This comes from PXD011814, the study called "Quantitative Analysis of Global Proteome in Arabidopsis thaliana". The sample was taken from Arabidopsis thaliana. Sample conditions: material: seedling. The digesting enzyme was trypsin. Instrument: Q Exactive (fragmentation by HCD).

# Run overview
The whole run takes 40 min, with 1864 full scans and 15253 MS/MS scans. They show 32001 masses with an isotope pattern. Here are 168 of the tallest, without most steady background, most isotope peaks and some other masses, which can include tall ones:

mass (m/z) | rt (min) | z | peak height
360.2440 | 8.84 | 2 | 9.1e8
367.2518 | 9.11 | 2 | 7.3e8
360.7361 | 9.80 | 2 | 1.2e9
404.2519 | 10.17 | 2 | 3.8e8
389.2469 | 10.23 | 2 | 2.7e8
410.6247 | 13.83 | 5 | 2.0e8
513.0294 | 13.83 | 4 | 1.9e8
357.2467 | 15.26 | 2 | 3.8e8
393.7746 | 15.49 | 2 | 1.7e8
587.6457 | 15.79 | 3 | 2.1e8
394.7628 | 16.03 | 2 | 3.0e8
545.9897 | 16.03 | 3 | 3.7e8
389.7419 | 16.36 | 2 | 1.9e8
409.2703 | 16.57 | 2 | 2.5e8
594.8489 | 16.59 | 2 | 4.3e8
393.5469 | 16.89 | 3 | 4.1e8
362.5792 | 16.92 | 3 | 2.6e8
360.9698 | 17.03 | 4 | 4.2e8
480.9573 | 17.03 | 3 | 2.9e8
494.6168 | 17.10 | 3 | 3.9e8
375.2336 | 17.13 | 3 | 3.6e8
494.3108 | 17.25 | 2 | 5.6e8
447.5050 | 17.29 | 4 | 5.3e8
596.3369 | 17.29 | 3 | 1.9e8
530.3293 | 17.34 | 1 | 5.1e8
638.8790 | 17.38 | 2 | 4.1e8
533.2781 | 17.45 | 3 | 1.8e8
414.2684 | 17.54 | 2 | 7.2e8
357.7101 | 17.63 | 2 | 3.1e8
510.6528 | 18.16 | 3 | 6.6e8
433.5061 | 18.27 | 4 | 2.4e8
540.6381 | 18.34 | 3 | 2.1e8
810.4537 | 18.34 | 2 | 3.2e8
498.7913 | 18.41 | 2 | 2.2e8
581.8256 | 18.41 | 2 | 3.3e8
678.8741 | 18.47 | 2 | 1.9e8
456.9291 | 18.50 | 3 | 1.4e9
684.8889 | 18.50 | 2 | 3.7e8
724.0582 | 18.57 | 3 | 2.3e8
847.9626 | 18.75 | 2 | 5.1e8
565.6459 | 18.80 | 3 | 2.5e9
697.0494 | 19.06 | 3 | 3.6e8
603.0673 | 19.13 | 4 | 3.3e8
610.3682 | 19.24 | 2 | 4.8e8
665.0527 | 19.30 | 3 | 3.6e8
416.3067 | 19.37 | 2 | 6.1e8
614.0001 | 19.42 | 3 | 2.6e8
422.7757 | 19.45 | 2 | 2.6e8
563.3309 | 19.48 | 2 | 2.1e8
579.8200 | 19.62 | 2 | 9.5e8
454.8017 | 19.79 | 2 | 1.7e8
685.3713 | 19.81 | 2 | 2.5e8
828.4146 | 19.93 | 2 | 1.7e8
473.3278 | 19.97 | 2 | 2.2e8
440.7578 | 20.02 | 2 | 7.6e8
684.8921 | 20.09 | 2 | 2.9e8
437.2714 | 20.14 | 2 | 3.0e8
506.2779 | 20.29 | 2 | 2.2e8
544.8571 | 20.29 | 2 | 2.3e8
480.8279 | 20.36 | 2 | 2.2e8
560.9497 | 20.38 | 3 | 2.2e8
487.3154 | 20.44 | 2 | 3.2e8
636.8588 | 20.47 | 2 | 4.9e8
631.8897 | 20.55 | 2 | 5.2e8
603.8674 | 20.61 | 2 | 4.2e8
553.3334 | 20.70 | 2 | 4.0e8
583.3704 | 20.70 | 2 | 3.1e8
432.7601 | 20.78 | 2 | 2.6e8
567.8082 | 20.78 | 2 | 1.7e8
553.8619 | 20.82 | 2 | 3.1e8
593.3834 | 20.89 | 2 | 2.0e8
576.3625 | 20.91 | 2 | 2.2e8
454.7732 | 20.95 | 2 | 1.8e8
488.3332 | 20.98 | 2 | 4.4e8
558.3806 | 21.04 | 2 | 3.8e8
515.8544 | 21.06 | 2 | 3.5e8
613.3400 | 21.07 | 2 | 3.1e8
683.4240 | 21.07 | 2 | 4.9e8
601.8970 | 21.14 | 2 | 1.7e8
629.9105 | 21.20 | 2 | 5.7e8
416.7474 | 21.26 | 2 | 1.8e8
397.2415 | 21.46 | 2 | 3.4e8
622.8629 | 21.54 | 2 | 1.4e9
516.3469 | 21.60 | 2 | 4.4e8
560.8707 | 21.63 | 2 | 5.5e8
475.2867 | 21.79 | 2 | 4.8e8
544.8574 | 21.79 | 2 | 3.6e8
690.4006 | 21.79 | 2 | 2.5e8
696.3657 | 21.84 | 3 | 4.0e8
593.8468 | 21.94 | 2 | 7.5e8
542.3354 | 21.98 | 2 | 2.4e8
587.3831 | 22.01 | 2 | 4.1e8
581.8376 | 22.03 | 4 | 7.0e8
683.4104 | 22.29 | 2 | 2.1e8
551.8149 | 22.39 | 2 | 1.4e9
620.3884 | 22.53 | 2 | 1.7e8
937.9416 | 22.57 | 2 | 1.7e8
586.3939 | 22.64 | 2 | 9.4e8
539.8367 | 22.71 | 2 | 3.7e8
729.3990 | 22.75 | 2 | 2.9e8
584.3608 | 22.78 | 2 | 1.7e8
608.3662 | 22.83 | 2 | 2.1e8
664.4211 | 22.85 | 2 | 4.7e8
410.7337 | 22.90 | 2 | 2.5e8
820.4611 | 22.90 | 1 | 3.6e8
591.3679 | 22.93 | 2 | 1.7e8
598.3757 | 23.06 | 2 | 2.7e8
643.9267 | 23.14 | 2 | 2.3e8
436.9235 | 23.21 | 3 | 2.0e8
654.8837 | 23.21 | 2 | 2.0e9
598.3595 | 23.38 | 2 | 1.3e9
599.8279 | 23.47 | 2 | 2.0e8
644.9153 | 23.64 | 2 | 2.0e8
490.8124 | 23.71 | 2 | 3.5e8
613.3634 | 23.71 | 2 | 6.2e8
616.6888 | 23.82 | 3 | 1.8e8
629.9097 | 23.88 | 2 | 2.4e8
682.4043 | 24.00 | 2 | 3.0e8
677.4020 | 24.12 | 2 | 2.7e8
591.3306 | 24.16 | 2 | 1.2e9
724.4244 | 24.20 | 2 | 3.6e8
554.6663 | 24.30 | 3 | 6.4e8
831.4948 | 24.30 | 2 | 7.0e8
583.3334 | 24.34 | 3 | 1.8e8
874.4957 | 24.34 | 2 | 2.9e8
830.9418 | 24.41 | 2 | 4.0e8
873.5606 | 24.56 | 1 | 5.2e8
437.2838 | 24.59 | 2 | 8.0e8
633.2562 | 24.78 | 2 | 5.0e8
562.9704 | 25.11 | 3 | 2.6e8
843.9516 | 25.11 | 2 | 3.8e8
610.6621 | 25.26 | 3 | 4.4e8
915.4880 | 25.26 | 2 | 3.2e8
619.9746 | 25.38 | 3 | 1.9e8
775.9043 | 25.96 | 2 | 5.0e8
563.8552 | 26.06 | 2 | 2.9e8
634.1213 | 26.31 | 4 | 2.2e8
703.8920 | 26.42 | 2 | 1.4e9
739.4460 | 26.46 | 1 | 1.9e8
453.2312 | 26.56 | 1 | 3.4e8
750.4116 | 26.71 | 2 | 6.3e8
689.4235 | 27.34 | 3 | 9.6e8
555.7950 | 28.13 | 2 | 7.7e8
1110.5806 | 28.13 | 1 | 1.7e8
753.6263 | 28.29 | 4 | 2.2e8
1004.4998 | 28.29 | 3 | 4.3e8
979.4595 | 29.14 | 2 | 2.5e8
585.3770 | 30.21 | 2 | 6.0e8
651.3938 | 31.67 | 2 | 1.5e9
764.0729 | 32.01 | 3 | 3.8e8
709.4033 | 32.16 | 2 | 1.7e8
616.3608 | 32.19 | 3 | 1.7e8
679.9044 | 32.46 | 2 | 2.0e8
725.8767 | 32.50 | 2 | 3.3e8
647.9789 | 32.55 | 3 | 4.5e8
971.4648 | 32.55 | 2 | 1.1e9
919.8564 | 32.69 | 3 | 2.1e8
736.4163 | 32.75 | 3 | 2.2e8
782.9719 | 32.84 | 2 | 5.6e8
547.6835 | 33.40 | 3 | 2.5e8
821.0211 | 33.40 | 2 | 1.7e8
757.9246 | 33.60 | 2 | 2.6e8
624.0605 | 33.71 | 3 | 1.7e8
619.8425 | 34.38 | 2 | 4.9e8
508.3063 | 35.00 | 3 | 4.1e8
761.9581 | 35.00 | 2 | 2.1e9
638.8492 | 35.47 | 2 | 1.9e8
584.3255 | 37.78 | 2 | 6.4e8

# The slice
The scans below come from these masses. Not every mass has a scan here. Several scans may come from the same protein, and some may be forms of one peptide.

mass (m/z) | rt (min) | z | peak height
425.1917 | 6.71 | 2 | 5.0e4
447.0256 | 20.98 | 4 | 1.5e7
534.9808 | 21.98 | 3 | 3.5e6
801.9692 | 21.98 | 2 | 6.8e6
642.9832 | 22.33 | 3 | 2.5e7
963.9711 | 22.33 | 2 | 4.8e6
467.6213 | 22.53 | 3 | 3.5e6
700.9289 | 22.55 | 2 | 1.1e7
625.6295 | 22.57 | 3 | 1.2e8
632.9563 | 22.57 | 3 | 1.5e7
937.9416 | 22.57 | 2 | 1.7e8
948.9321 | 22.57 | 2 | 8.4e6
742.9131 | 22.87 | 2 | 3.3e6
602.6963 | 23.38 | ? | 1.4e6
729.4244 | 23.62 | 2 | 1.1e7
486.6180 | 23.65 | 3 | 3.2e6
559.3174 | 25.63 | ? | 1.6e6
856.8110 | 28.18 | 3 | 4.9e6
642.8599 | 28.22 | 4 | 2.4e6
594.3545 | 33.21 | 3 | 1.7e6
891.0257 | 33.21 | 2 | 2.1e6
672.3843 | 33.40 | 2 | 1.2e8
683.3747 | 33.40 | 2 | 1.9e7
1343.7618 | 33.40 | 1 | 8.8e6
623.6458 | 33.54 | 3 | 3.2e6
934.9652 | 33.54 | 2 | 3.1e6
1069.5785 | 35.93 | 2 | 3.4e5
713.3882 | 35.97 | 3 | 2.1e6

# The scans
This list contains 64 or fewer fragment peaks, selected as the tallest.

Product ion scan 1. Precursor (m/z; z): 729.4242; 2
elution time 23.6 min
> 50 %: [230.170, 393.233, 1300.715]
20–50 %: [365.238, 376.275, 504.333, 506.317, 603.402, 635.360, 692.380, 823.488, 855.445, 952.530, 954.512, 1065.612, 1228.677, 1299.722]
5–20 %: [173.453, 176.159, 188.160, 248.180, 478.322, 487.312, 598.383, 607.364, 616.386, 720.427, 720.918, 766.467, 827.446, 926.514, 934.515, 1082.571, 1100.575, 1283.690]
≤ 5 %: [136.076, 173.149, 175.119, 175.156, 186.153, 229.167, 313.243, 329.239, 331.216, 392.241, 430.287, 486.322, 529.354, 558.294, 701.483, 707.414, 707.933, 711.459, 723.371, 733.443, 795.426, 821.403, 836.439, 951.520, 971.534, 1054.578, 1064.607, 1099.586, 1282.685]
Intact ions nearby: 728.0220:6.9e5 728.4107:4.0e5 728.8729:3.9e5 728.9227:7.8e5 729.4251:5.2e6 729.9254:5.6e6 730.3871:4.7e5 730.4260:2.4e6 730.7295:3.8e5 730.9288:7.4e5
Top hit: (+229.16)-YIEGYVQK(+229.16)
How sure: 99%
From: Clathrin heavy chain 2 (CHC2, Q0WLB5) (or a close relative)
Peak assignments: immonium Y (136.076) | whole tag (230.170) | a(1) (365.238) | y(1) (376.275) | b(1) (393.233) | a(2) (478.322) | y(2)-H2O (486.322) | y(2)-NH3 (487.312) | y(2) (504.333) | b(2) (506.317) | y(3) (603.402) | a(3) (607.364) | b(3) (635.360) | b(4) (692.380) | y(4) (766.467) | y(5) (823.488) | a(5) (827.446) | b(5) (855.445) | a(6) (926.514) | y(6)-H2O (934.515) | y(6) (952.530) | b(6) (954.512) | a(7) (1054.578) | y(7) (1065.612) | b(7) (1082.571)

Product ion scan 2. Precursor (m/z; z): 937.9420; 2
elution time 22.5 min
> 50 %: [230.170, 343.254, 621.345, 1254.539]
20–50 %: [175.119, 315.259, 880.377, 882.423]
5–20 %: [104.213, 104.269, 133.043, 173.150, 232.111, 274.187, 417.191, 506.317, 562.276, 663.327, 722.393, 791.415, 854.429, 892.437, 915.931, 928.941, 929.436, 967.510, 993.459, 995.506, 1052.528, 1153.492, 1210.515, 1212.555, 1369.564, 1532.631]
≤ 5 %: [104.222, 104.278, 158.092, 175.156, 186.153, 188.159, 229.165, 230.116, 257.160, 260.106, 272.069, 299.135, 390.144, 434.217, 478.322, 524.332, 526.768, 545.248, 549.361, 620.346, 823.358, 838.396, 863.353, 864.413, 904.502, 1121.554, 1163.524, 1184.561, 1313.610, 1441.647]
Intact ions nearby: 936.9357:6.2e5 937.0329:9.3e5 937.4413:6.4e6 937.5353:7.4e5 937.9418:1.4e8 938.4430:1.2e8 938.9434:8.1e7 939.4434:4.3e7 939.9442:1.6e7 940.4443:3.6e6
Top hit: (+229.16)-IYDTC(+57.02)IGC(+57.02)TQC(+57.02)VR
How sure: 99%
From: Photosystem I iron-sulfur center (psaC, P62090)
Peak assignments: immonium C(cam) (133.043) | y(1)-NH3 (158.092) | y(1) (175.119) | whole tag (230.170) | C(+57.02)V-CO internal (232.111) | y(2)-NH3 (257.160) | C(+57.02)V internal (260.106) | y(2) (274.187) | a(1) (315.259) | b(1) (343.254) | C(+57.02)TQ internal (390.144) | y(3)-NH3 (417.191) | y(3) (434.217) | a(2) (478.322) | b(2) (506.317) | y(4)-NH3 (545.248) | y(4) (562.276) | b(3) (621.345) | y(5) (663.327) | b(4) (722.393) | y(6) (823.358) | a(5) (854.429) | y(7)-NH3 (863.353) | b(5)-H2O (864.413) | y(7) (880.377) | b(5) (882.423) | p-H2O 2+ (928.941) | p-NH3 2+ (929.436) | a(6) (967.510) | y(8) (993.459) | b(6) (995.506) | b(7) (1052.528) | y(9) (1153.492) | a(8) (1184.561) | b(8) (1212.555) | y(10) (1254.539) | b(9) (1313.610) | y(11) (1369.564) | y(12) (1532.631)

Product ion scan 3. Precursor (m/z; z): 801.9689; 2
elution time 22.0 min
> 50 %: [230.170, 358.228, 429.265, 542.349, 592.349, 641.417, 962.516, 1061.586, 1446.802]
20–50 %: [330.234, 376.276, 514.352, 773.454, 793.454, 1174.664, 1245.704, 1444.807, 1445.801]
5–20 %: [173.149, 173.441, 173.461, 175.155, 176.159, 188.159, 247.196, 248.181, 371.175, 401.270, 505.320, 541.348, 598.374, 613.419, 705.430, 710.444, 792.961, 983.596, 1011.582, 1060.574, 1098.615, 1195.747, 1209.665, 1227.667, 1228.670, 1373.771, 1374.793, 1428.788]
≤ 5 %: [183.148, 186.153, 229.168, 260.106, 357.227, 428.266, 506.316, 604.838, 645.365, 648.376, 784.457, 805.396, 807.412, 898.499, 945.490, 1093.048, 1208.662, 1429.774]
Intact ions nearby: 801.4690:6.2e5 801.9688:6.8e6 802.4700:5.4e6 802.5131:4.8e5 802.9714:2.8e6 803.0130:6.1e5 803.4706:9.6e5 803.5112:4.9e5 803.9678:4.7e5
Top hit: (+229.16)-QAIVC(+57.02)PISEK(+229.16)
How sure: 99%
From: Threonine--tRNA ligase, mitochondrial 1 (THRRS, O04630)
Peak assignments: whole tag (230.170) | VC(+57.02) internal (260.106) | a(1) (330.234) | b(1) (358.228) | C(+57.02)PI internal (371.175) | y(1) (376.276) | a(2) (401.270) | b(2) (429.265) | y(2) (505.320) | a(3) (514.352) | b(3) (542.349) | y(3) (592.349) | a(4) (613.419) | b(4) (641.417) | y(4) (705.430) | p-H2O 2+ (792.961) | p-NH3 2+ (793.454) | b(6) (898.499) | y(6)-NH3 (945.490) | y(6) (962.516) | a(7) (983.596) | b(7) (1011.582) | y(7) (1061.586) | b(8) (1098.615) | y(8) (1174.664) | b(9) (1227.667) | y(9)-NH3 (1228.670) | y(9) (1245.704)

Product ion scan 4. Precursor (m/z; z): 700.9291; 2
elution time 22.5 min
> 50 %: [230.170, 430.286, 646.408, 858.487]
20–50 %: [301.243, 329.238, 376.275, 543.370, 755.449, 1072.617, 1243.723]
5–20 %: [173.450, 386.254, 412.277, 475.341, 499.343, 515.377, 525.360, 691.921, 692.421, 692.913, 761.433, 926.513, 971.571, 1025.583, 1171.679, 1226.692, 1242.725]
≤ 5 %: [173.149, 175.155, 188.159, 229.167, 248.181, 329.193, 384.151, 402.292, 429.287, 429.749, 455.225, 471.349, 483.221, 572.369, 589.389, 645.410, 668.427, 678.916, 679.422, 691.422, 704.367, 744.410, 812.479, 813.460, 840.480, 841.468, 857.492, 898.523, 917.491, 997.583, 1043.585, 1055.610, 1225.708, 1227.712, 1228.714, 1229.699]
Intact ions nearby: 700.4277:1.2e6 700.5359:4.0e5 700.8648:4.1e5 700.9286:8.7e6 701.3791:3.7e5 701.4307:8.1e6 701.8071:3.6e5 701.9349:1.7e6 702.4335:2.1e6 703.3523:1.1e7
Top hit: (+229.16)-VTLPDGNVK(+229.16)
How sure: 99%
From: Threonine--tRNA ligase, mitochondrial 1 (THRRS, O04630)
Peak assignments: whole tag (230.170) | a(1) (301.243) | b(1) (329.238) | y(1) (376.275) | PDGN internal (384.151) | a(2) (402.292) | b(2)-H2O (412.277) | y(6) 2+ (429.749) | b(2) (430.286) | y(2) (475.341) | PDGNV internal (483.221) | a(3) (515.377) | b(3)-H2O (525.360) | b(3) (543.370) | y(3) (589.389) | y(4) (646.408) | p-H2O 2+ (691.921) | p-NH3 2+ (692.421) | y(5)-NH3 (744.410) | b(5) (755.449) | y(5) (761.433) | y(6)-H2O (840.480) | y(6)-NH3 (841.468) | y(6) (858.487) | a(7) (898.523) | b(7) (926.513) | y(7) (971.571) | a(8) (997.583) | b(8) (1025.583) | y(8) (1072.617)

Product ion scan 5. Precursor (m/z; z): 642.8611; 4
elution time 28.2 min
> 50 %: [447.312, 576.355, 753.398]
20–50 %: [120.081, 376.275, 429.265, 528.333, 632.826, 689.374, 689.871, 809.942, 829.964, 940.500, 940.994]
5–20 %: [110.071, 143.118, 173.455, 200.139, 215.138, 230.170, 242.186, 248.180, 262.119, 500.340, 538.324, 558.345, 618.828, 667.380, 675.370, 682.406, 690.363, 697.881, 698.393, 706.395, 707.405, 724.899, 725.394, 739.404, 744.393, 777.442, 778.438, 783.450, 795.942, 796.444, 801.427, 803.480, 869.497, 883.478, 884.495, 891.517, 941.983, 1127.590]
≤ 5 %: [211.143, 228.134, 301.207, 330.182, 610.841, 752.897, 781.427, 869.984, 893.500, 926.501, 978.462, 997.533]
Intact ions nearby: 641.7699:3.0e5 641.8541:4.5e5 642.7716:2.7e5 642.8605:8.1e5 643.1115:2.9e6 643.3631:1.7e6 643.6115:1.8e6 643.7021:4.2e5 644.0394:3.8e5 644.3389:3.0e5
Top hit: (+229.16)-AQVPGTTQDHLQIFNIEAK(+229.16)
How sure: 99%
From: Clathrin heavy chain 2 (CHC2, Q0WLB5) (or a close relative)
Peak assignments: immonium H (110.071) | immonium F (120.081) | QV-CO internal (200.139) | QV internal (228.134) | whole tag (230.170) | FN internal (262.119) | b(1) (301.207) | y(1) (376.275) | b(2) (429.265) | y(2) (447.312) | a(3) (500.340) | b(3) (528.333) | y(3)-H2O (558.345) | y(3) (576.355) | b(10) 2+ (632.826) | b(5) (682.406) | b(11) 2+ (689.374) | b(11) 2+ 13C (689.871) | b(12)-H2O 2+ (744.393) | b(12) 2+ (753.398) | b(6) (783.450) | b(13)-NH3 2+ (801.427) | y(5) (803.480) | b(13) 2+ (809.942) | b(14) 2+ (883.478) | b(7) (884.495) | b(15) 2+ (940.500) | b(15) 2+ 13C (940.994) | b(9) (1127.590)

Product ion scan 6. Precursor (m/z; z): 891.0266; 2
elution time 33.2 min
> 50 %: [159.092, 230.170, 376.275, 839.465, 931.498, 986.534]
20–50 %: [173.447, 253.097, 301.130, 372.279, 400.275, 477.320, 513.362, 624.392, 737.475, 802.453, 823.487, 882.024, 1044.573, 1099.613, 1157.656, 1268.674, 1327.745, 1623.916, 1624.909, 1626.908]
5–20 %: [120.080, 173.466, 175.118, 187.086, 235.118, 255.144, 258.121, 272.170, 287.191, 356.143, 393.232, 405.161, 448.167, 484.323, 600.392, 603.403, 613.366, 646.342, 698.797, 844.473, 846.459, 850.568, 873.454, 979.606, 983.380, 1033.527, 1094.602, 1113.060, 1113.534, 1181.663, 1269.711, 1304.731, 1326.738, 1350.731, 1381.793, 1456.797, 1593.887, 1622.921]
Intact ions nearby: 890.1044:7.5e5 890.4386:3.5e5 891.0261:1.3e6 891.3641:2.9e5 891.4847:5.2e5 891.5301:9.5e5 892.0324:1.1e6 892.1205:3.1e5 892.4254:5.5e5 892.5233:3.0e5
Top hit: (+229.16)-GLLSSDEILFTK(+229.16)
How sure: 99%
From: Peroxidase 72 (PER72, Q9FJZ9)
Peak assignments: immonium F (120.080) | whole tag (230.170) | b(1) (287.191) | a(2) (372.279) | y(1) (376.275) | b(2) (400.275) | y(2) (477.320) | b(3) (513.362) | b(4) (600.392) | y(3) (624.392) | y(4) (737.475) | b(6) (802.453) | y(5) (850.568) | p-H2O 2+ (882.024) | b(7) (931.498) | y(6) (979.606) | b(8) (1044.573) | b(9) (1157.656) | y(8) (1181.663) | y(9) (1268.674) | b(10) (1304.731) | y(10) (1381.793)

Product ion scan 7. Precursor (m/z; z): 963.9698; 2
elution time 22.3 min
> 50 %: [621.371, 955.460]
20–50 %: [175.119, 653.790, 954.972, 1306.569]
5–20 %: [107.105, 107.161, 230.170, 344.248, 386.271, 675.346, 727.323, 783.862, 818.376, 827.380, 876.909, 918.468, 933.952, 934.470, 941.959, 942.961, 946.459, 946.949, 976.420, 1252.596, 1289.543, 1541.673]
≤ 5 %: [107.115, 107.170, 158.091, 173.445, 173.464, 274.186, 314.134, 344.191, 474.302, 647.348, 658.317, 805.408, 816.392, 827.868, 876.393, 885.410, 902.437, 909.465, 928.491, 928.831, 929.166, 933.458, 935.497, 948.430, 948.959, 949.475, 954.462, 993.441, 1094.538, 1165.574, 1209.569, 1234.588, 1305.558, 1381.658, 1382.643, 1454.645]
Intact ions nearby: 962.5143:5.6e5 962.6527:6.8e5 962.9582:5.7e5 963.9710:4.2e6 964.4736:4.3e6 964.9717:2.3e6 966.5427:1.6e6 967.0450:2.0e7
Top hit: (+229.16)-RC(+57.02)ESAC(+57.02)PTDFLSVR
How sure: 99%
From: Photosystem I iron-sulfur center (psaC, P62090)
Peak assignments: y(1)-NH3 (158.091) | y(1) (175.119) | whole tag (230.170) | y(2) (274.186) | PTD internal (314.134) | y(3)-NH3 (344.191) | b(1) (386.271) | y(4) (474.302) | y(5) (621.371) | a(3) (647.348) | b(9) 2+ (653.790) | b(3)-NH3 (658.317) | b(3) (675.346) | b(10) 2+ (727.323) | b(11) 2+ (783.862) | b(5)-NH3 (816.392) | b(12)-H2O 2+ (818.376) | b(12) 2+ (827.380) | b(13) 2+ (876.909) | p-H2O 2+ (954.972) | p-NH3 2+ (955.460) | b(6)-NH3 (976.420) | b(6) (993.441) | y(9) (1094.538) | y(10) (1165.574) | y(11)-H2O (1234.588) | y(11) (1252.596) | b(9)-NH3 (1289.543) | b(9) (1306.569) | y(13) (1541.673)

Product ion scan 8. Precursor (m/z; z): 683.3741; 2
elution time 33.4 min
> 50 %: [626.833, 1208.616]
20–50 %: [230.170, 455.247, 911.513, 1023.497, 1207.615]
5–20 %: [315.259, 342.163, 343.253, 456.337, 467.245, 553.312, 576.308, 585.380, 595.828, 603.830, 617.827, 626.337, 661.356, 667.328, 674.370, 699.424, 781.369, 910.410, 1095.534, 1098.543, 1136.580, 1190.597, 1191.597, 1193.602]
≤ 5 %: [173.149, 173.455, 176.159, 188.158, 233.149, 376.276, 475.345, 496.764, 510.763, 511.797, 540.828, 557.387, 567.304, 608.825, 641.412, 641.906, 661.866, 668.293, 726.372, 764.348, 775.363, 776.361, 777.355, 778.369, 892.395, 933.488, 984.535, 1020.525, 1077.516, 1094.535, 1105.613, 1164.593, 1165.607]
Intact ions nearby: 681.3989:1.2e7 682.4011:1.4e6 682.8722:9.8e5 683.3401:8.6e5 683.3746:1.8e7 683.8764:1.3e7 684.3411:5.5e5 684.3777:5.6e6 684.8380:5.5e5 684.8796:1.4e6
Top hit: (+229.16)-IIENPDSLTL + a sodium ion in place of a proton (+21.982 Da) (site open)
How sure: 90%
From: Dihydrolipoyllysine-residue acetyltransferase component 4 of pyruvate dehydrogenase complex, chloroplastic (LTA2, Q9SQI8)
Peak assignments: whole tag (230.170) | y(2) (233.149) | a(1) (315.259) | b(1) (343.253) | b(2) (456.337) | a(3) (557.387) | b(3) (585.380) | y(6) (667.328) | p-H2O 2+ (674.370) | b(4) (699.424) | y(7)-NH3 (764.348) | y(7) (781.369) | y(8)-H2O (892.395) | y(8) (910.410) | b(6) (933.488) | b(7) (1020.525) | y(9) (1023.497)

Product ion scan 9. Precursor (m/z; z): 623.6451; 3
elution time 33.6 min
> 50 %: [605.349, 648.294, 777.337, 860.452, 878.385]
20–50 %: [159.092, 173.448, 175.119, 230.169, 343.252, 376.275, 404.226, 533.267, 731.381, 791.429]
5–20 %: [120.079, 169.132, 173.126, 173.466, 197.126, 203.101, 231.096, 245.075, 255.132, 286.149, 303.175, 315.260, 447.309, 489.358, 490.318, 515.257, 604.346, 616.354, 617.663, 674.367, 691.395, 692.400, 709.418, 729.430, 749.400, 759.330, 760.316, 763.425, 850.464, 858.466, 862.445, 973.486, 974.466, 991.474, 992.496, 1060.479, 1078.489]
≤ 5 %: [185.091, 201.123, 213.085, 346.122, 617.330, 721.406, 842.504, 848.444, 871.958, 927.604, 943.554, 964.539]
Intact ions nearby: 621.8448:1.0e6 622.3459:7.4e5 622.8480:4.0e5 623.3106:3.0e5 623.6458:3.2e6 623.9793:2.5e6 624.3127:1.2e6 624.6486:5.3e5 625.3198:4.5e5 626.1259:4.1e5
Top hit: (+229.16)-IFDWSLTEDETQR
How sure: 99%
From: NADP-dependent oxidoreductase domain-containing protein (At1g59960, A0A654EL92)
Peak assignments: immonium F (120.079) | immonium W (159.092) | SL-CO internal (173.126) | y(1) (175.119) | SL internal (201.123) | TE-CO internal (203.101) | TE-H2O internal (213.085) | whole tag (230.169) | TE internal (231.096) | ED internal (245.075) | y(2)-NH3 (286.149) | y(2) (303.175) | a(1) (315.260) | b(1) (343.252) | TED internal (346.122) | y(3) (404.226) | b(2) (490.318) | y(4)-H2O (515.257) | y(4) (533.267) | b(3) (605.349) | y(5) (648.294) | y(6)-H2O (759.330) | y(6)-NH3 (760.316) | y(6) (777.337) | b(4) (791.429) | b(5)-H2O (860.452) | y(7) (878.385) | y(8) (991.474)

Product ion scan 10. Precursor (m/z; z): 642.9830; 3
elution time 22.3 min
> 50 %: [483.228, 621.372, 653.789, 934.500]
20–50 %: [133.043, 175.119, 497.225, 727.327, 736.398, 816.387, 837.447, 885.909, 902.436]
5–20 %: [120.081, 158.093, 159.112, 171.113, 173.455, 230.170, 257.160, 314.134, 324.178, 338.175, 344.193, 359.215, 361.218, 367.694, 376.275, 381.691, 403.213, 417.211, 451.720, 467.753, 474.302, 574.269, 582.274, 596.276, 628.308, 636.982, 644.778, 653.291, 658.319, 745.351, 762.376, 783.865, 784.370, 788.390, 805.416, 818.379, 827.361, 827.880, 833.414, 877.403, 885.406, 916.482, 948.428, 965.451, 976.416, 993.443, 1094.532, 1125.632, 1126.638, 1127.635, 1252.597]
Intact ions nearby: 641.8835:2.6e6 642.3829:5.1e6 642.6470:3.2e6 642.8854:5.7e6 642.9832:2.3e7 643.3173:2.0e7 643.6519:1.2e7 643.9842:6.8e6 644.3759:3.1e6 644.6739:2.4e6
Same neutral mass as scan 7, at another charge and at about the same time. Recurring here: scan 7's b(9) 2+, b(10) 2+, b(11) 2+, y(1), y(4), y(5), y(9) and y(11).
Top hit: (+229.16)-RC(+57.02)ESAC(+57.02)PTDFLSVR
How sure: 99%
From: Photosystem I iron-sulfur center (psaC, P62090)
Peak assignments: immonium F (120.081) | immonium C(cam) (133.043) | y(1)-NH3 (158.093) | y(1) (175.119) | whole tag (230.170) | y(2)-NH3 (257.160) | PTD internal (314.134) | b(3) 2+ (338.175) | y(3)-NH3 (344.193) | y(3) (361.218) | b(4) 2+ (381.691) | b(5) 2+ (417.211) | y(8) 2+ (467.753) | y(4) (474.302) | b(6) 2+ (497.225) | b(8) 2+ (596.276) | y(5) (621.372) | p-H2O 3+ (636.982) | b(9)-H2O 2+ (644.778) | b(9) 2+ (653.789) | b(3)-NH3 (658.319) | b(10) 2+ (727.327) | y(6) (736.398) | b(4)-NH3 (745.351) | b(4) (762.376) | b(11) 2+ (783.865) | b(11) 2+ 13C (784.370) | a(5) (805.416) | b(5)-NH3 (816.387) | b(12)-H2O 2+ (818.379) | b(5) (833.414) | y(7) (837.447) | y(8)-H2O (916.482) | y(8) (934.500) | a(6) (965.451) | b(6)-NH3 (976.416) | b(6) (993.443) | y(9) (1094.532) | y(11) (1252.597)

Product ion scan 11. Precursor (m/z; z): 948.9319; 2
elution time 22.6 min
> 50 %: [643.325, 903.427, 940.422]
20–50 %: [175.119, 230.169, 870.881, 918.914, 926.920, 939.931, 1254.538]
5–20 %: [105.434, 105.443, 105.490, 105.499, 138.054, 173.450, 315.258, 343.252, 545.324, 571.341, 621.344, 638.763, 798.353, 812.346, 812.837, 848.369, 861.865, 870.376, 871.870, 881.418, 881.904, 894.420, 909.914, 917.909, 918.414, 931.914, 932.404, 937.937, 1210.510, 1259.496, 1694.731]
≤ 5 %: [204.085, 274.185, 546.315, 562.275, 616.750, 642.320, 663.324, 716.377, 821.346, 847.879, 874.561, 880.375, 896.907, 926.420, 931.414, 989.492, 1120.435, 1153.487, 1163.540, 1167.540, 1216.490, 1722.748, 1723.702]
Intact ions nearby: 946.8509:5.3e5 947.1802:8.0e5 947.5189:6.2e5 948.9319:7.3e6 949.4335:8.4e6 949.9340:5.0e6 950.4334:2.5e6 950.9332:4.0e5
Relative to scan 2, this peptide measures about 21.98 Da heavier. The peaks in common include scan 2's b(1), y(1), y(2), y(4), y(5), y(7), y(9) and y(10). Moved by the same mass: that scan's b(3) to 643.325.
Top hit: (+229.16)-IYDTC(+57.02)IGC(+57.02)TQC(+57.02)VR plus a sodium ion in place of a proton (+21.982 Da), site not determined
How sure: 90%
From: Photosystem I iron-sulfur center (psaC, P62090)
Peak assignments: y(1) (175.119) | whole tag (230.169) | y(2) (274.185) | a(1) (315.258) | b(1) (343.252) | y(4) (562.275) | b(3) (643.325) | y(5) (663.324) | y(7) (880.375) | p-H2O 2+ (939.931) | p-NH3 2+ (940.422) | y(9) (1153.487) | y(10) (1254.538) | b(12) (1722.748)

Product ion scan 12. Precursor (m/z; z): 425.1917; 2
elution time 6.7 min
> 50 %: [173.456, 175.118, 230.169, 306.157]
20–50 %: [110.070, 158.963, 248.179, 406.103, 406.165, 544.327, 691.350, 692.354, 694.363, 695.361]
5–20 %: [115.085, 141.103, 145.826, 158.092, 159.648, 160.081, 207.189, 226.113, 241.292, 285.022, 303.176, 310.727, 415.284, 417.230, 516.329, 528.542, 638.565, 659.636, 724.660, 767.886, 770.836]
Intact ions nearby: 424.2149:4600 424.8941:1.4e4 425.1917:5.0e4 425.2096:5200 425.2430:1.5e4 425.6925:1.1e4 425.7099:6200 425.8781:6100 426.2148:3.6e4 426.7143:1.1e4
Top hit: none found

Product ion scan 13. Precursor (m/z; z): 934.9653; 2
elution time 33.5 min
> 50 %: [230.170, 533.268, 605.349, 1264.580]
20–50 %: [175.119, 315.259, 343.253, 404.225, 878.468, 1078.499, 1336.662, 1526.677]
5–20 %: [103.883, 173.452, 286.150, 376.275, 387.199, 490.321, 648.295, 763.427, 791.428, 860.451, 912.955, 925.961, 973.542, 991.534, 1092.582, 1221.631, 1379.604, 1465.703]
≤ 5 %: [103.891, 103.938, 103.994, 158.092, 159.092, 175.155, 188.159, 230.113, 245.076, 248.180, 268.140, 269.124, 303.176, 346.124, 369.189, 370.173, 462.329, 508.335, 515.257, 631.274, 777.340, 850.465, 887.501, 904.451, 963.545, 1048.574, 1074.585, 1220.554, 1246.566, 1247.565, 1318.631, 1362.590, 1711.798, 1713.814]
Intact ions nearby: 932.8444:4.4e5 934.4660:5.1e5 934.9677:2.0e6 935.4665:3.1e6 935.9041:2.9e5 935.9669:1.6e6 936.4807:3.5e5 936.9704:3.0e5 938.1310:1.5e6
Same neutral mass as scan 9, in a different charge state and at about the same time. Shared peaks include scan 9's b(3), b(4), y(1), y(2), y(3), y(4), y(5) and y(6).
Top hit: (+229.16)-IFDWSLTEDETQR
How sure: 99%
From: NADP-dependent oxidoreductase domain-containing protein (At1g59960, A0A654EL92)
Peak assignments: y(1)-NH3 (158.092) | immonium W (159.092) | y(1) (175.119) | TQ internal (230.113) | whole tag (230.170) | ED internal (245.076) | y(2)-NH3 (286.150) | y(2) (303.176) | a(1) (315.259) | b(1) (343.253) | TED internal (346.124) | y(3)-NH3 (387.199) | y(3) (404.225) | a(2) (462.329) | b(2) (490.321) | y(4)-H2O (515.257) | y(4) (533.268) | b(3) (605.349) | y(5) (648.295) | a(4) (763.427) | y(6) (777.340) | b(4) (791.428) | a(5) (850.465) | b(5)-H2O (860.451) | b(5) (878.468) | p-H2O 2+ (925.961) | a(6) (963.545) | b(6) (991.534) | b(7)-H2O (1074.585) | y(9) (1078.499) | b(7) (1092.582) | b(8) (1221.631) | y(10)-H2O (1246.566) | y(10)-H2O 13C (1247.565) | y(10) (1264.580) | b(9) (1336.662) | y(11)-NH3 (1362.590) | y(11) (1379.604) | b(10) (1465.703) | y(12) (1526.677)

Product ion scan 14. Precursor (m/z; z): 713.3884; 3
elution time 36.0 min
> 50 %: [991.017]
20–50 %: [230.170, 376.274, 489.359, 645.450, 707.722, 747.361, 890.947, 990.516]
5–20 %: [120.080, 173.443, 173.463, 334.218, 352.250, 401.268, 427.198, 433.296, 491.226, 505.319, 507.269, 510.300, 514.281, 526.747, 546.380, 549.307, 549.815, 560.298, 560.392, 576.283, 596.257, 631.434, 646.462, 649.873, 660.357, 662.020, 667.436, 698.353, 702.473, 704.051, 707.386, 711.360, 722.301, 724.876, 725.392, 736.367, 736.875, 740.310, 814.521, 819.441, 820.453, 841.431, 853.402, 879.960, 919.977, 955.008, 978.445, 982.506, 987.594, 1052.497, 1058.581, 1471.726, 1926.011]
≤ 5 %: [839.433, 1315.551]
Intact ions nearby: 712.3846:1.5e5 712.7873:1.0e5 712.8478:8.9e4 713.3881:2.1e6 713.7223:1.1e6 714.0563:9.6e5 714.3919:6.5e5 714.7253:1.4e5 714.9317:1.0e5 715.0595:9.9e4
Top hit: (+229.16)-QC(+47.98)SSGLQAVADVAAAIK(+229.16)
How sure: 85%
From: 3-ketoacyl-CoA thiolase 2, peroxisomal (PED1, Q56WD9) (or a close relative)
Peak assignments: whole tag (230.170) | y(1) (376.274) | y(6) 2+ (401.268) | y(2) (489.359) | y(3) (560.392) | b(3) (596.257) | y(4) (631.434) | y(5) (702.473) | p-H2O 3+ (707.386) | p-NH3 3+ (707.722) | b(5)-H2O (722.301) | b(5) (740.310) | b(6) (853.402) | y(8) (987.594) | b(8) (1052.497)

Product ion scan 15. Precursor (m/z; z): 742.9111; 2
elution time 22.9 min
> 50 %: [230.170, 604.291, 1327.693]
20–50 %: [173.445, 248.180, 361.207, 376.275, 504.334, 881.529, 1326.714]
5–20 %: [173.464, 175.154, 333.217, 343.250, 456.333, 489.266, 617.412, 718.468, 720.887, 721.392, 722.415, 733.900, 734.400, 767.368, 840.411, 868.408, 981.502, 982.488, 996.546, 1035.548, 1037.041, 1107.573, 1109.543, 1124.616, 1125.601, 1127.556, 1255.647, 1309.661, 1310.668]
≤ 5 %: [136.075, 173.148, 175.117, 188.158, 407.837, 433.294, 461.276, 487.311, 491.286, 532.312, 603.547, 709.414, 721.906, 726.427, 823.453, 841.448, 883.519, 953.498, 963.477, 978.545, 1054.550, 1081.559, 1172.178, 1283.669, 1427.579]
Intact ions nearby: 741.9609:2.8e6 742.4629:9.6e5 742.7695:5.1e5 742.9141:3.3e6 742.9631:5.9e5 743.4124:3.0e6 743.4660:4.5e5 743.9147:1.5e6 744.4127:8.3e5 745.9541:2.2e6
Top hit: (+229.16)-MQDYTLQK(+229.16)
How sure: 99%
From: Uncharacterized protein T8D8.4 (T8D8.4, Q9C8E9)
Peak assignments: immonium Y (136.075) | whole tag (230.170) | a(1) (333.217) | b(1) (361.207) | y(1) (376.275) | a(2) (461.276) | y(2)-NH3 (487.311) | b(2) (489.266) | y(2) (504.334) | b(3) (604.291) | y(3) (617.412) | y(4) (718.468) | p-H2O 2+ (733.900) | p-NH3 2+ (734.400) | b(4) (767.368) | a(5) (840.411) | b(5) (868.408) | y(5) (881.529) | a(6) (953.498) | b(6)-H2O (963.477) | y(6)-H2O (978.545) | b(6) (981.502) | y(6) (996.546) | a(7) (1081.559) | y(7)-NH3 (1107.573) | b(7) (1109.543) | y(7) (1124.616)

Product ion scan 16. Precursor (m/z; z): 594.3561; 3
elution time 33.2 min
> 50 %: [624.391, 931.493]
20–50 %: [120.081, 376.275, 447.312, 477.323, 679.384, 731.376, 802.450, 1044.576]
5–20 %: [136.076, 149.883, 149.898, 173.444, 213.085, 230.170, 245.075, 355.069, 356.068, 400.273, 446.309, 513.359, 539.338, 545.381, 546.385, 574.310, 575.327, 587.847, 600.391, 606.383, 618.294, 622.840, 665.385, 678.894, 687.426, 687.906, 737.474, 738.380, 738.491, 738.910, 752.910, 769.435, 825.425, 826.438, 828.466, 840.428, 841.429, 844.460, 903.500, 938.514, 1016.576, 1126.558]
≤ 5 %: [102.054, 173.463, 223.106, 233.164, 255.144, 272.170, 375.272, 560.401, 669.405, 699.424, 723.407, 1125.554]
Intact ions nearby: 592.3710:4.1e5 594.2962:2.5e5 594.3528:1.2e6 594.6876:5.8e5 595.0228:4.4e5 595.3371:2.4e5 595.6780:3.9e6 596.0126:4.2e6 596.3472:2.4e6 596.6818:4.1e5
Same neutral mass as scan 6, at another charge and at about the same time. Recurring here: that scan's b(4), b(6), b(7), b(8), y(1), y(2), y(3) and y(4).
Top hit: (+229.16)-GLLSSDEILFTK(+229.16)
How sure: 99%
From: Peroxidase 72 (PER72, Q9FJZ9)
Peak assignments: immonium E (102.054) | immonium F (120.081) | whole tag (230.170) | DE internal (245.075) | y(1) (376.275) | b(2) (400.273) | y(2) (477.323) | b(3) (513.359) | b(4) (600.391) | y(3)-H2O (606.383) | y(3) (624.391) | b(5) (687.426) | y(4) (737.474) | b(6) (802.450) | a(7) (903.500) | b(7) (931.493) | a(8) (1016.576) | b(8) (1044.576)

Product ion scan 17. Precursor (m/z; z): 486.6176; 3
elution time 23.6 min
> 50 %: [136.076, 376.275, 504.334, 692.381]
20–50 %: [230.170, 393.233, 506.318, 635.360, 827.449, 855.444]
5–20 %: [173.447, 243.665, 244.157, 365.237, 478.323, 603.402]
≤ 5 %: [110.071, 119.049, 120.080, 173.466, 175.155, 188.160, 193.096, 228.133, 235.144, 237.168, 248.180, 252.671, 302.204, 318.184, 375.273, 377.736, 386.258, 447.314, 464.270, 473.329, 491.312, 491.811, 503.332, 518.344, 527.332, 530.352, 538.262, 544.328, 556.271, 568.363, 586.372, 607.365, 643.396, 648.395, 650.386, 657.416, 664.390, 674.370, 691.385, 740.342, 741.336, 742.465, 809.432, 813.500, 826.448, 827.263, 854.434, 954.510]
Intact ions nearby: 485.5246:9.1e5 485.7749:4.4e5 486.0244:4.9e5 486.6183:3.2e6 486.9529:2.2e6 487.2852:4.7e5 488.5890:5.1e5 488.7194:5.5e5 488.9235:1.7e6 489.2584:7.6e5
Same neutral mass as scan 1, in a different charge state and at about the same time. Shared peaks include scan 1's b(2), b(3), b(4), b(5), b(6), y(1), y(2) and y(3).
Top hit: (+229.16)-YIEGYVQK(+229.16)
How sure: 99%
From: Clathrin heavy chain 2 (CHC2, Q0WLB5) (or a close relative)
Peak assignments: immonium Y (136.076) | VQ internal (228.133) | whole tag (230.170) | y(2)-NH3 2+ (244.157) | y(2) 2+ (252.671) | y(3) 2+ (302.204) | y(6) 3+ (318.184) | a(1) (365.237) | y(1) (376.275) | b(1) (393.233) | a(2) (478.323) | y(2) (504.334) | b(2) (506.318) | y(3)-NH3 (586.372) | y(3) (603.402) | a(3) (607.365) | b(3) (635.360) | a(4) (664.390) | b(4)-H2O (674.370) | b(4) (692.381) | a(5) (827.449) | b(5) (855.444) | b(6) (954.510)

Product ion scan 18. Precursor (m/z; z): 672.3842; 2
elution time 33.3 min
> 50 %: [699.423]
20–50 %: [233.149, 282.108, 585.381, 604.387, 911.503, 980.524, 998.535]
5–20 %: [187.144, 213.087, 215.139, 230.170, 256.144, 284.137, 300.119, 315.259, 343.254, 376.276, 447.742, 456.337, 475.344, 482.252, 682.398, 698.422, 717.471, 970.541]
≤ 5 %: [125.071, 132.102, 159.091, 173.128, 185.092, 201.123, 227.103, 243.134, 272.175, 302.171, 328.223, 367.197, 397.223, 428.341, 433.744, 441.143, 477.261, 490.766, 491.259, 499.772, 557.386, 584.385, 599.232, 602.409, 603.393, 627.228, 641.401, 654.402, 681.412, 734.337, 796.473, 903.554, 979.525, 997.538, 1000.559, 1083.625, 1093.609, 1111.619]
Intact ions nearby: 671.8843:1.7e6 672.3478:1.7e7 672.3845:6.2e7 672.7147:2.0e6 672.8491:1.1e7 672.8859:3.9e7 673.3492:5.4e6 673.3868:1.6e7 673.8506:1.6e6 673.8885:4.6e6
Relative to scan 8, this peptide measures about 21.98 Da lighter. Recurring here: scan 8's b(1), b(2), b(3), b(4) and y(2). Shifted by that mass: scan 8's b(6) to 911.503, b(7) to 998.535.
Top hit: (+229.16)-IIENPDSLTL
How sure: 99%
From: Dihydrolipoyllysine-residue acetyltransferase component 4 of pyruvate dehydrogenase complex, chloroplastic (LTA2, Q9SQI8)
Peak assignments: y(1) (132.102) | SL-CO internal (173.128) | PD-CO internal (185.092) | SL internal (201.123) | PD internal (213.087) | y(2)-H2O (215.139) | whole tag (230.170) | y(2) (233.149) | IE internal (243.134) | PDS-H2O internal (282.108) | PDS internal (300.119) | SLT internal (302.171) | a(1) (315.259) | y(3)-H2O (328.223) | b(1) (343.254) | a(2) (428.341) | b(2) (456.337) | a(3) (557.386) | b(3) (585.381) | b(4)-H2O (681.412) | b(4)-NH3 (682.398) | b(4) (699.423) | b(5) (796.473) | b(6) (911.503) | a(7) (970.541) | b(7)-H2O (980.524) | b(7) (998.535) | a(8) (1083.625) | b(8)-H2O (1093.609) | b(8) (1111.619)

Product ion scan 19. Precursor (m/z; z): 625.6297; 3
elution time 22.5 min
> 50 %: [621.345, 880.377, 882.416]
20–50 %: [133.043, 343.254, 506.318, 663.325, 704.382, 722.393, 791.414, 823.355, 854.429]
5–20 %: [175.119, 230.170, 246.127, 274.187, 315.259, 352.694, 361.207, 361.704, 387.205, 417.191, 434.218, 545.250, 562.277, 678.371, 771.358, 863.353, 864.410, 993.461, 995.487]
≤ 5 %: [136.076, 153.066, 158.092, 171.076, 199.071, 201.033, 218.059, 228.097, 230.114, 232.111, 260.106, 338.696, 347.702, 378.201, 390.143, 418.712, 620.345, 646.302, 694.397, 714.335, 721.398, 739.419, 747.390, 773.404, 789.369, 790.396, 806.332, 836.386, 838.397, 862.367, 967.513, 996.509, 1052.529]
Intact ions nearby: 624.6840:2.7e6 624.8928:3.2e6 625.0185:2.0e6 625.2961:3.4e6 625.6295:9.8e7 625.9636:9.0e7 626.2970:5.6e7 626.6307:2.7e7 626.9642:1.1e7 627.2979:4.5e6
Same neutral mass as scan 2, at another charge and at about the same time. Recurring here: that scan's y(1), y(2), y(3), y(4), y(5), y(6), y(7) and y(8).
Top hit: (+229.16)-IYDTC(+57.02)IGC(+57.02)TQC(+57.02)VR
How sure: 99%
From: Photosystem I iron-sulfur center (psaC, P62090)
Peak assignments: immonium C(cam) (133.043) | immonium Y (136.076) | y(1)-NH3 (158.092) | y(1) (175.119) | GC(+57.02) internal (218.059) | TQ internal (230.114) | whole tag (230.170) | C(+57.02)V-CO internal (232.111) | C(+57.02)V internal (260.106) | y(2) (274.187) | a(1) (315.259) | b(1) (343.254) | C(+57.02)TQ internal (390.143) | y(3)-NH3 (417.191) | y(3) (434.218) | b(2) (506.318) | y(4)-NH3 (545.250) | y(4) (562.277) | b(3) (621.345) | y(5)-NH3 (646.302) | y(5) (663.325) | a(4) (694.397) | b(4)-H2O (704.382) | b(4) (722.393) | y(6)-NH3 (806.332) | y(6) (823.355) | a(5) (854.429) | y(7)-H2O (862.367) | y(7)-NH3 (863.353) | b(5)-H2O (864.410) | y(7) (880.377) | b(5) (882.416) | y(8) (993.461) | b(7) (1052.529)

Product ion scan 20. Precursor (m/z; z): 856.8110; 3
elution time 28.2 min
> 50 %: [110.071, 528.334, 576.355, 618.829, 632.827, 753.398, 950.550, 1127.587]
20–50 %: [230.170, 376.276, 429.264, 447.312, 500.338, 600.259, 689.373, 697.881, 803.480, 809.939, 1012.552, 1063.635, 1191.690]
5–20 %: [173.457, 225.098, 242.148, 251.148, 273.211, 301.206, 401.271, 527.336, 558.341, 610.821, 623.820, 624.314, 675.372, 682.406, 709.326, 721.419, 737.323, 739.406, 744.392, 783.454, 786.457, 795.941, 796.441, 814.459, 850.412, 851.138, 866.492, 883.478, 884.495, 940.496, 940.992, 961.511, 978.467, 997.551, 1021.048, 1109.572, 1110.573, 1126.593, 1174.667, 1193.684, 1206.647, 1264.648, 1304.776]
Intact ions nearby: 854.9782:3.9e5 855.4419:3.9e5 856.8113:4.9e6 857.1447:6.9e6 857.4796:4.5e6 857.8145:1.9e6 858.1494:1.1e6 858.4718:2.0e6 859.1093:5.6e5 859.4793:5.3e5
The same neutral mass as scan 5, at another charge and at about the same time. Recurring here: scan 5's b(12) 2+, b(13) 2+, b(14) 2+, b(15) 2+, y(1), y(2), y(3) and y(5).
Top hit: (+229.16)-AQVPGTTQDHLQIFNIEAK(+229.16)
How sure: 99%
From: Clathrin heavy chain 2 (CHC2, Q0WLB5) (or a close relative)
Peak assignments: immonium H (110.071) | whole tag (230.170) | LQ internal (242.148) | HL internal (251.148) | a(1) (273.211) | b(1) (301.206) | y(1) (376.276) | a(2) (401.271) | b(2) (429.264) | y(2) (447.312) | a(3) (500.338) | b(3) (528.334) | y(3)-H2O (558.341) | y(3) (576.355) | PGTTQD internal (600.259) | b(10)-H2O 2+ (623.820) | b(10)-NH3 2+ (624.314) | b(10) 2+ (632.827) | b(5) (682.406) | b(11) 2+ (689.373) | y(10) 2+ (721.419) | b(12)-H2O 2+ (744.392) | b(12) 2+ (753.398) | b(6) (783.454) | y(5)-NH3 (786.457) | y(5) (803.480) | b(13) 2+ (809.939) | p-NH3 3+ (851.138) | b(7)-H2O (866.492) | b(14) 2+ (883.478) | b(7) (884.495) | b(15) 2+ (940.496) | b(15) 2+ 13C (940.992) | y(6) (950.550) | b(8) (1012.552) | y(16) 2+ (1021.048) | y(7) (1063.635) | b(9)-H2O (1109.572) | b(9)-H2O 13C (1110.573) | b(9) (1127.587) | y(8)-NH3 (1174.667) | y(8) (1191.690) | b(10) (1264.648) | y(9) (1304.776)

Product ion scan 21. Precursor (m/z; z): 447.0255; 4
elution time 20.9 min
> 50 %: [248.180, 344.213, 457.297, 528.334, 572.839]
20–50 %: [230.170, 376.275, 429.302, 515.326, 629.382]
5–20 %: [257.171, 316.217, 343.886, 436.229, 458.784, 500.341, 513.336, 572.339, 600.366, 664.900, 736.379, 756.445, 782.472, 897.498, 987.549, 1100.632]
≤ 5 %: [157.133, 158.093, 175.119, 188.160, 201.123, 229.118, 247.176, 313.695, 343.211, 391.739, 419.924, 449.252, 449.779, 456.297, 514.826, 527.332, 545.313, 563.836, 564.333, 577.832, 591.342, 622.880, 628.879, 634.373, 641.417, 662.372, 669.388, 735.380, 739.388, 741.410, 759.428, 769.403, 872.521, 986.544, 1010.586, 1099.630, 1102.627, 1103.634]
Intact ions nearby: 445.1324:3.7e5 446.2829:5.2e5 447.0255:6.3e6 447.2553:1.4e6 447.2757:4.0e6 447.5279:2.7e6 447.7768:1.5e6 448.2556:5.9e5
Top hit: no reliable match

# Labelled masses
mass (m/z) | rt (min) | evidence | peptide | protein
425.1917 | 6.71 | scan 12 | unknown | -
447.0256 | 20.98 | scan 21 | unknown | -
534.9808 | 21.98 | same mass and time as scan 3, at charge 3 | (+229.16)-QAIVC(+57.02)PISEK(+229.16) | THRRS
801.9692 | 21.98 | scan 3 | (+229.16)-QAIVC(+57.02)PISEK(+229.16) | THRRS
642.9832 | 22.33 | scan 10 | (+229.16)-RC(+57.02)ESAC(+57.02)PTDFLSVR | psaC
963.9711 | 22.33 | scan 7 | (+229.16)-RC(+57.02)ESAC(+57.02)PTDFLSVR | psaC
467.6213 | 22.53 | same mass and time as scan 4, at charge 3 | (+229.16)-VTLPDGNVK(+229.16) | THRRS
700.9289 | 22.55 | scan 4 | (+229.16)-VTLPDGNVK(+229.16) | THRRS
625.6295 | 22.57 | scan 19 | (+229.16)-IYDTC(+57.02)IGC(+57.02)TQC(+57.02)VR | psaC
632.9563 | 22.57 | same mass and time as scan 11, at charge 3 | (+229.16)-IYDTC(+57.02)IGC(+57.02)TQC(+57.02)VR + a sodium ion in place of a proton (+21.982 Da) (site open) | psaC
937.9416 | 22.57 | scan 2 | (+229.16)-IYDTC(+57.02)IGC(+57.02)TQC(+57.02)VR | psaC
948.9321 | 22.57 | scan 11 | (+229.16)-IYDTC(+57.02)IGC(+57.02)TQC(+57.02)VR with a sodium ion in place of a proton (+21.982 Da); the site is not settled | psaC
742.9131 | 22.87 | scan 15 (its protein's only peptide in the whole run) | (+229.16)-MQDYTLQK(+229.16) | T8D8.4 (rests on one peptide)
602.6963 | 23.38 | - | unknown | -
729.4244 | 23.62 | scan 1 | (+229.16)-YIEGYVQK(+229.16) | CHC2 (or a close relative)
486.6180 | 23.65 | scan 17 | (+229.16)-YIEGYVQK(+229.16) | CHC2 (or a close relative)
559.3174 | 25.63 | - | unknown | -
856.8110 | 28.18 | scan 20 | (+229.16)-AQVPGTTQDHLQIFNIEAK(+229.16) | CHC2 (or a close relative)
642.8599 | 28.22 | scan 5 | (+229.16)-AQVPGTTQDHLQIFNIEAK(+229.16) | CHC2 (or a close relative)
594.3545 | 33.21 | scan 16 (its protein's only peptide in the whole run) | (+229.16)-GLLSSDEILFTK(+229.16) | PER72 (rests on one peptide)
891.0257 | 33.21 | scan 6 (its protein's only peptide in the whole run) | (+229.16)-GLLSSDEILFTK(+229.16) | PER72 (rests on one peptide)
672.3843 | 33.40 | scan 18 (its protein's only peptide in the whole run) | (+229.16)-IIENPDSLTL | LTA2 (rests on one peptide)
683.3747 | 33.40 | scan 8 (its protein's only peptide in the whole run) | (+229.16)-IIENPDSLTL with a sodium ion in place of a proton (+21.982 Da) (unlocalised) | LTA2 (rests on one peptide)
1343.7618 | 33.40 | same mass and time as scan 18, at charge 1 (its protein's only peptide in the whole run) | (+229.16)-IIENPDSLTL | LTA2 (rests on one peptide)
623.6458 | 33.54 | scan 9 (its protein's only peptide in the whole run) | (+229.16)-IFDWSLTEDETQR | NADP-dependent oxidoreductase domain-containing protein (A0A654EL92) (rests on one peptide)
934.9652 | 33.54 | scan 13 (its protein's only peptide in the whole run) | (+229.16)-IFDWSLTEDETQR | NADP-dependent oxidoreductase domain-containing protein (A0A654EL92) (rests on one peptide)
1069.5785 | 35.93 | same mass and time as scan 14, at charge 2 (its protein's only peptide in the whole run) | (+229.16)-QC(+47.98)SSGLQAVADVAAAIK(+229.16) | PED1 (or a close relative) (rests on one peptide)
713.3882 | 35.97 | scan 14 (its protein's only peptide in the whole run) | (+229.16)-QC(+47.98)SSGLQAVADVAAAIK(+229.16) | PED1 (or a close relative) (rests on one peptide)

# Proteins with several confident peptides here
- Scans 1, 5, 17 and 20: 2 peptides of Clathrin heavy chain 2 (CHC2, Q0WLB5). These scans cover residues 84-102 and 813-820 of its 1703 residues. Each could also come from a close relative.
- Scans 2, 7, 10, 11 and 19: 2 peptides of Photosystem I iron-sulfur center (psaC, P62090). These scans cover residues 7-19 and 53-66 of its 81 residues.
- Scans 3 and 4: 2 peptides of Threonine--tRNA ligase, mitochondrial 1 (THRRS, O04630). These scans cover residues 77-85 and 614-623 of its 709 residues.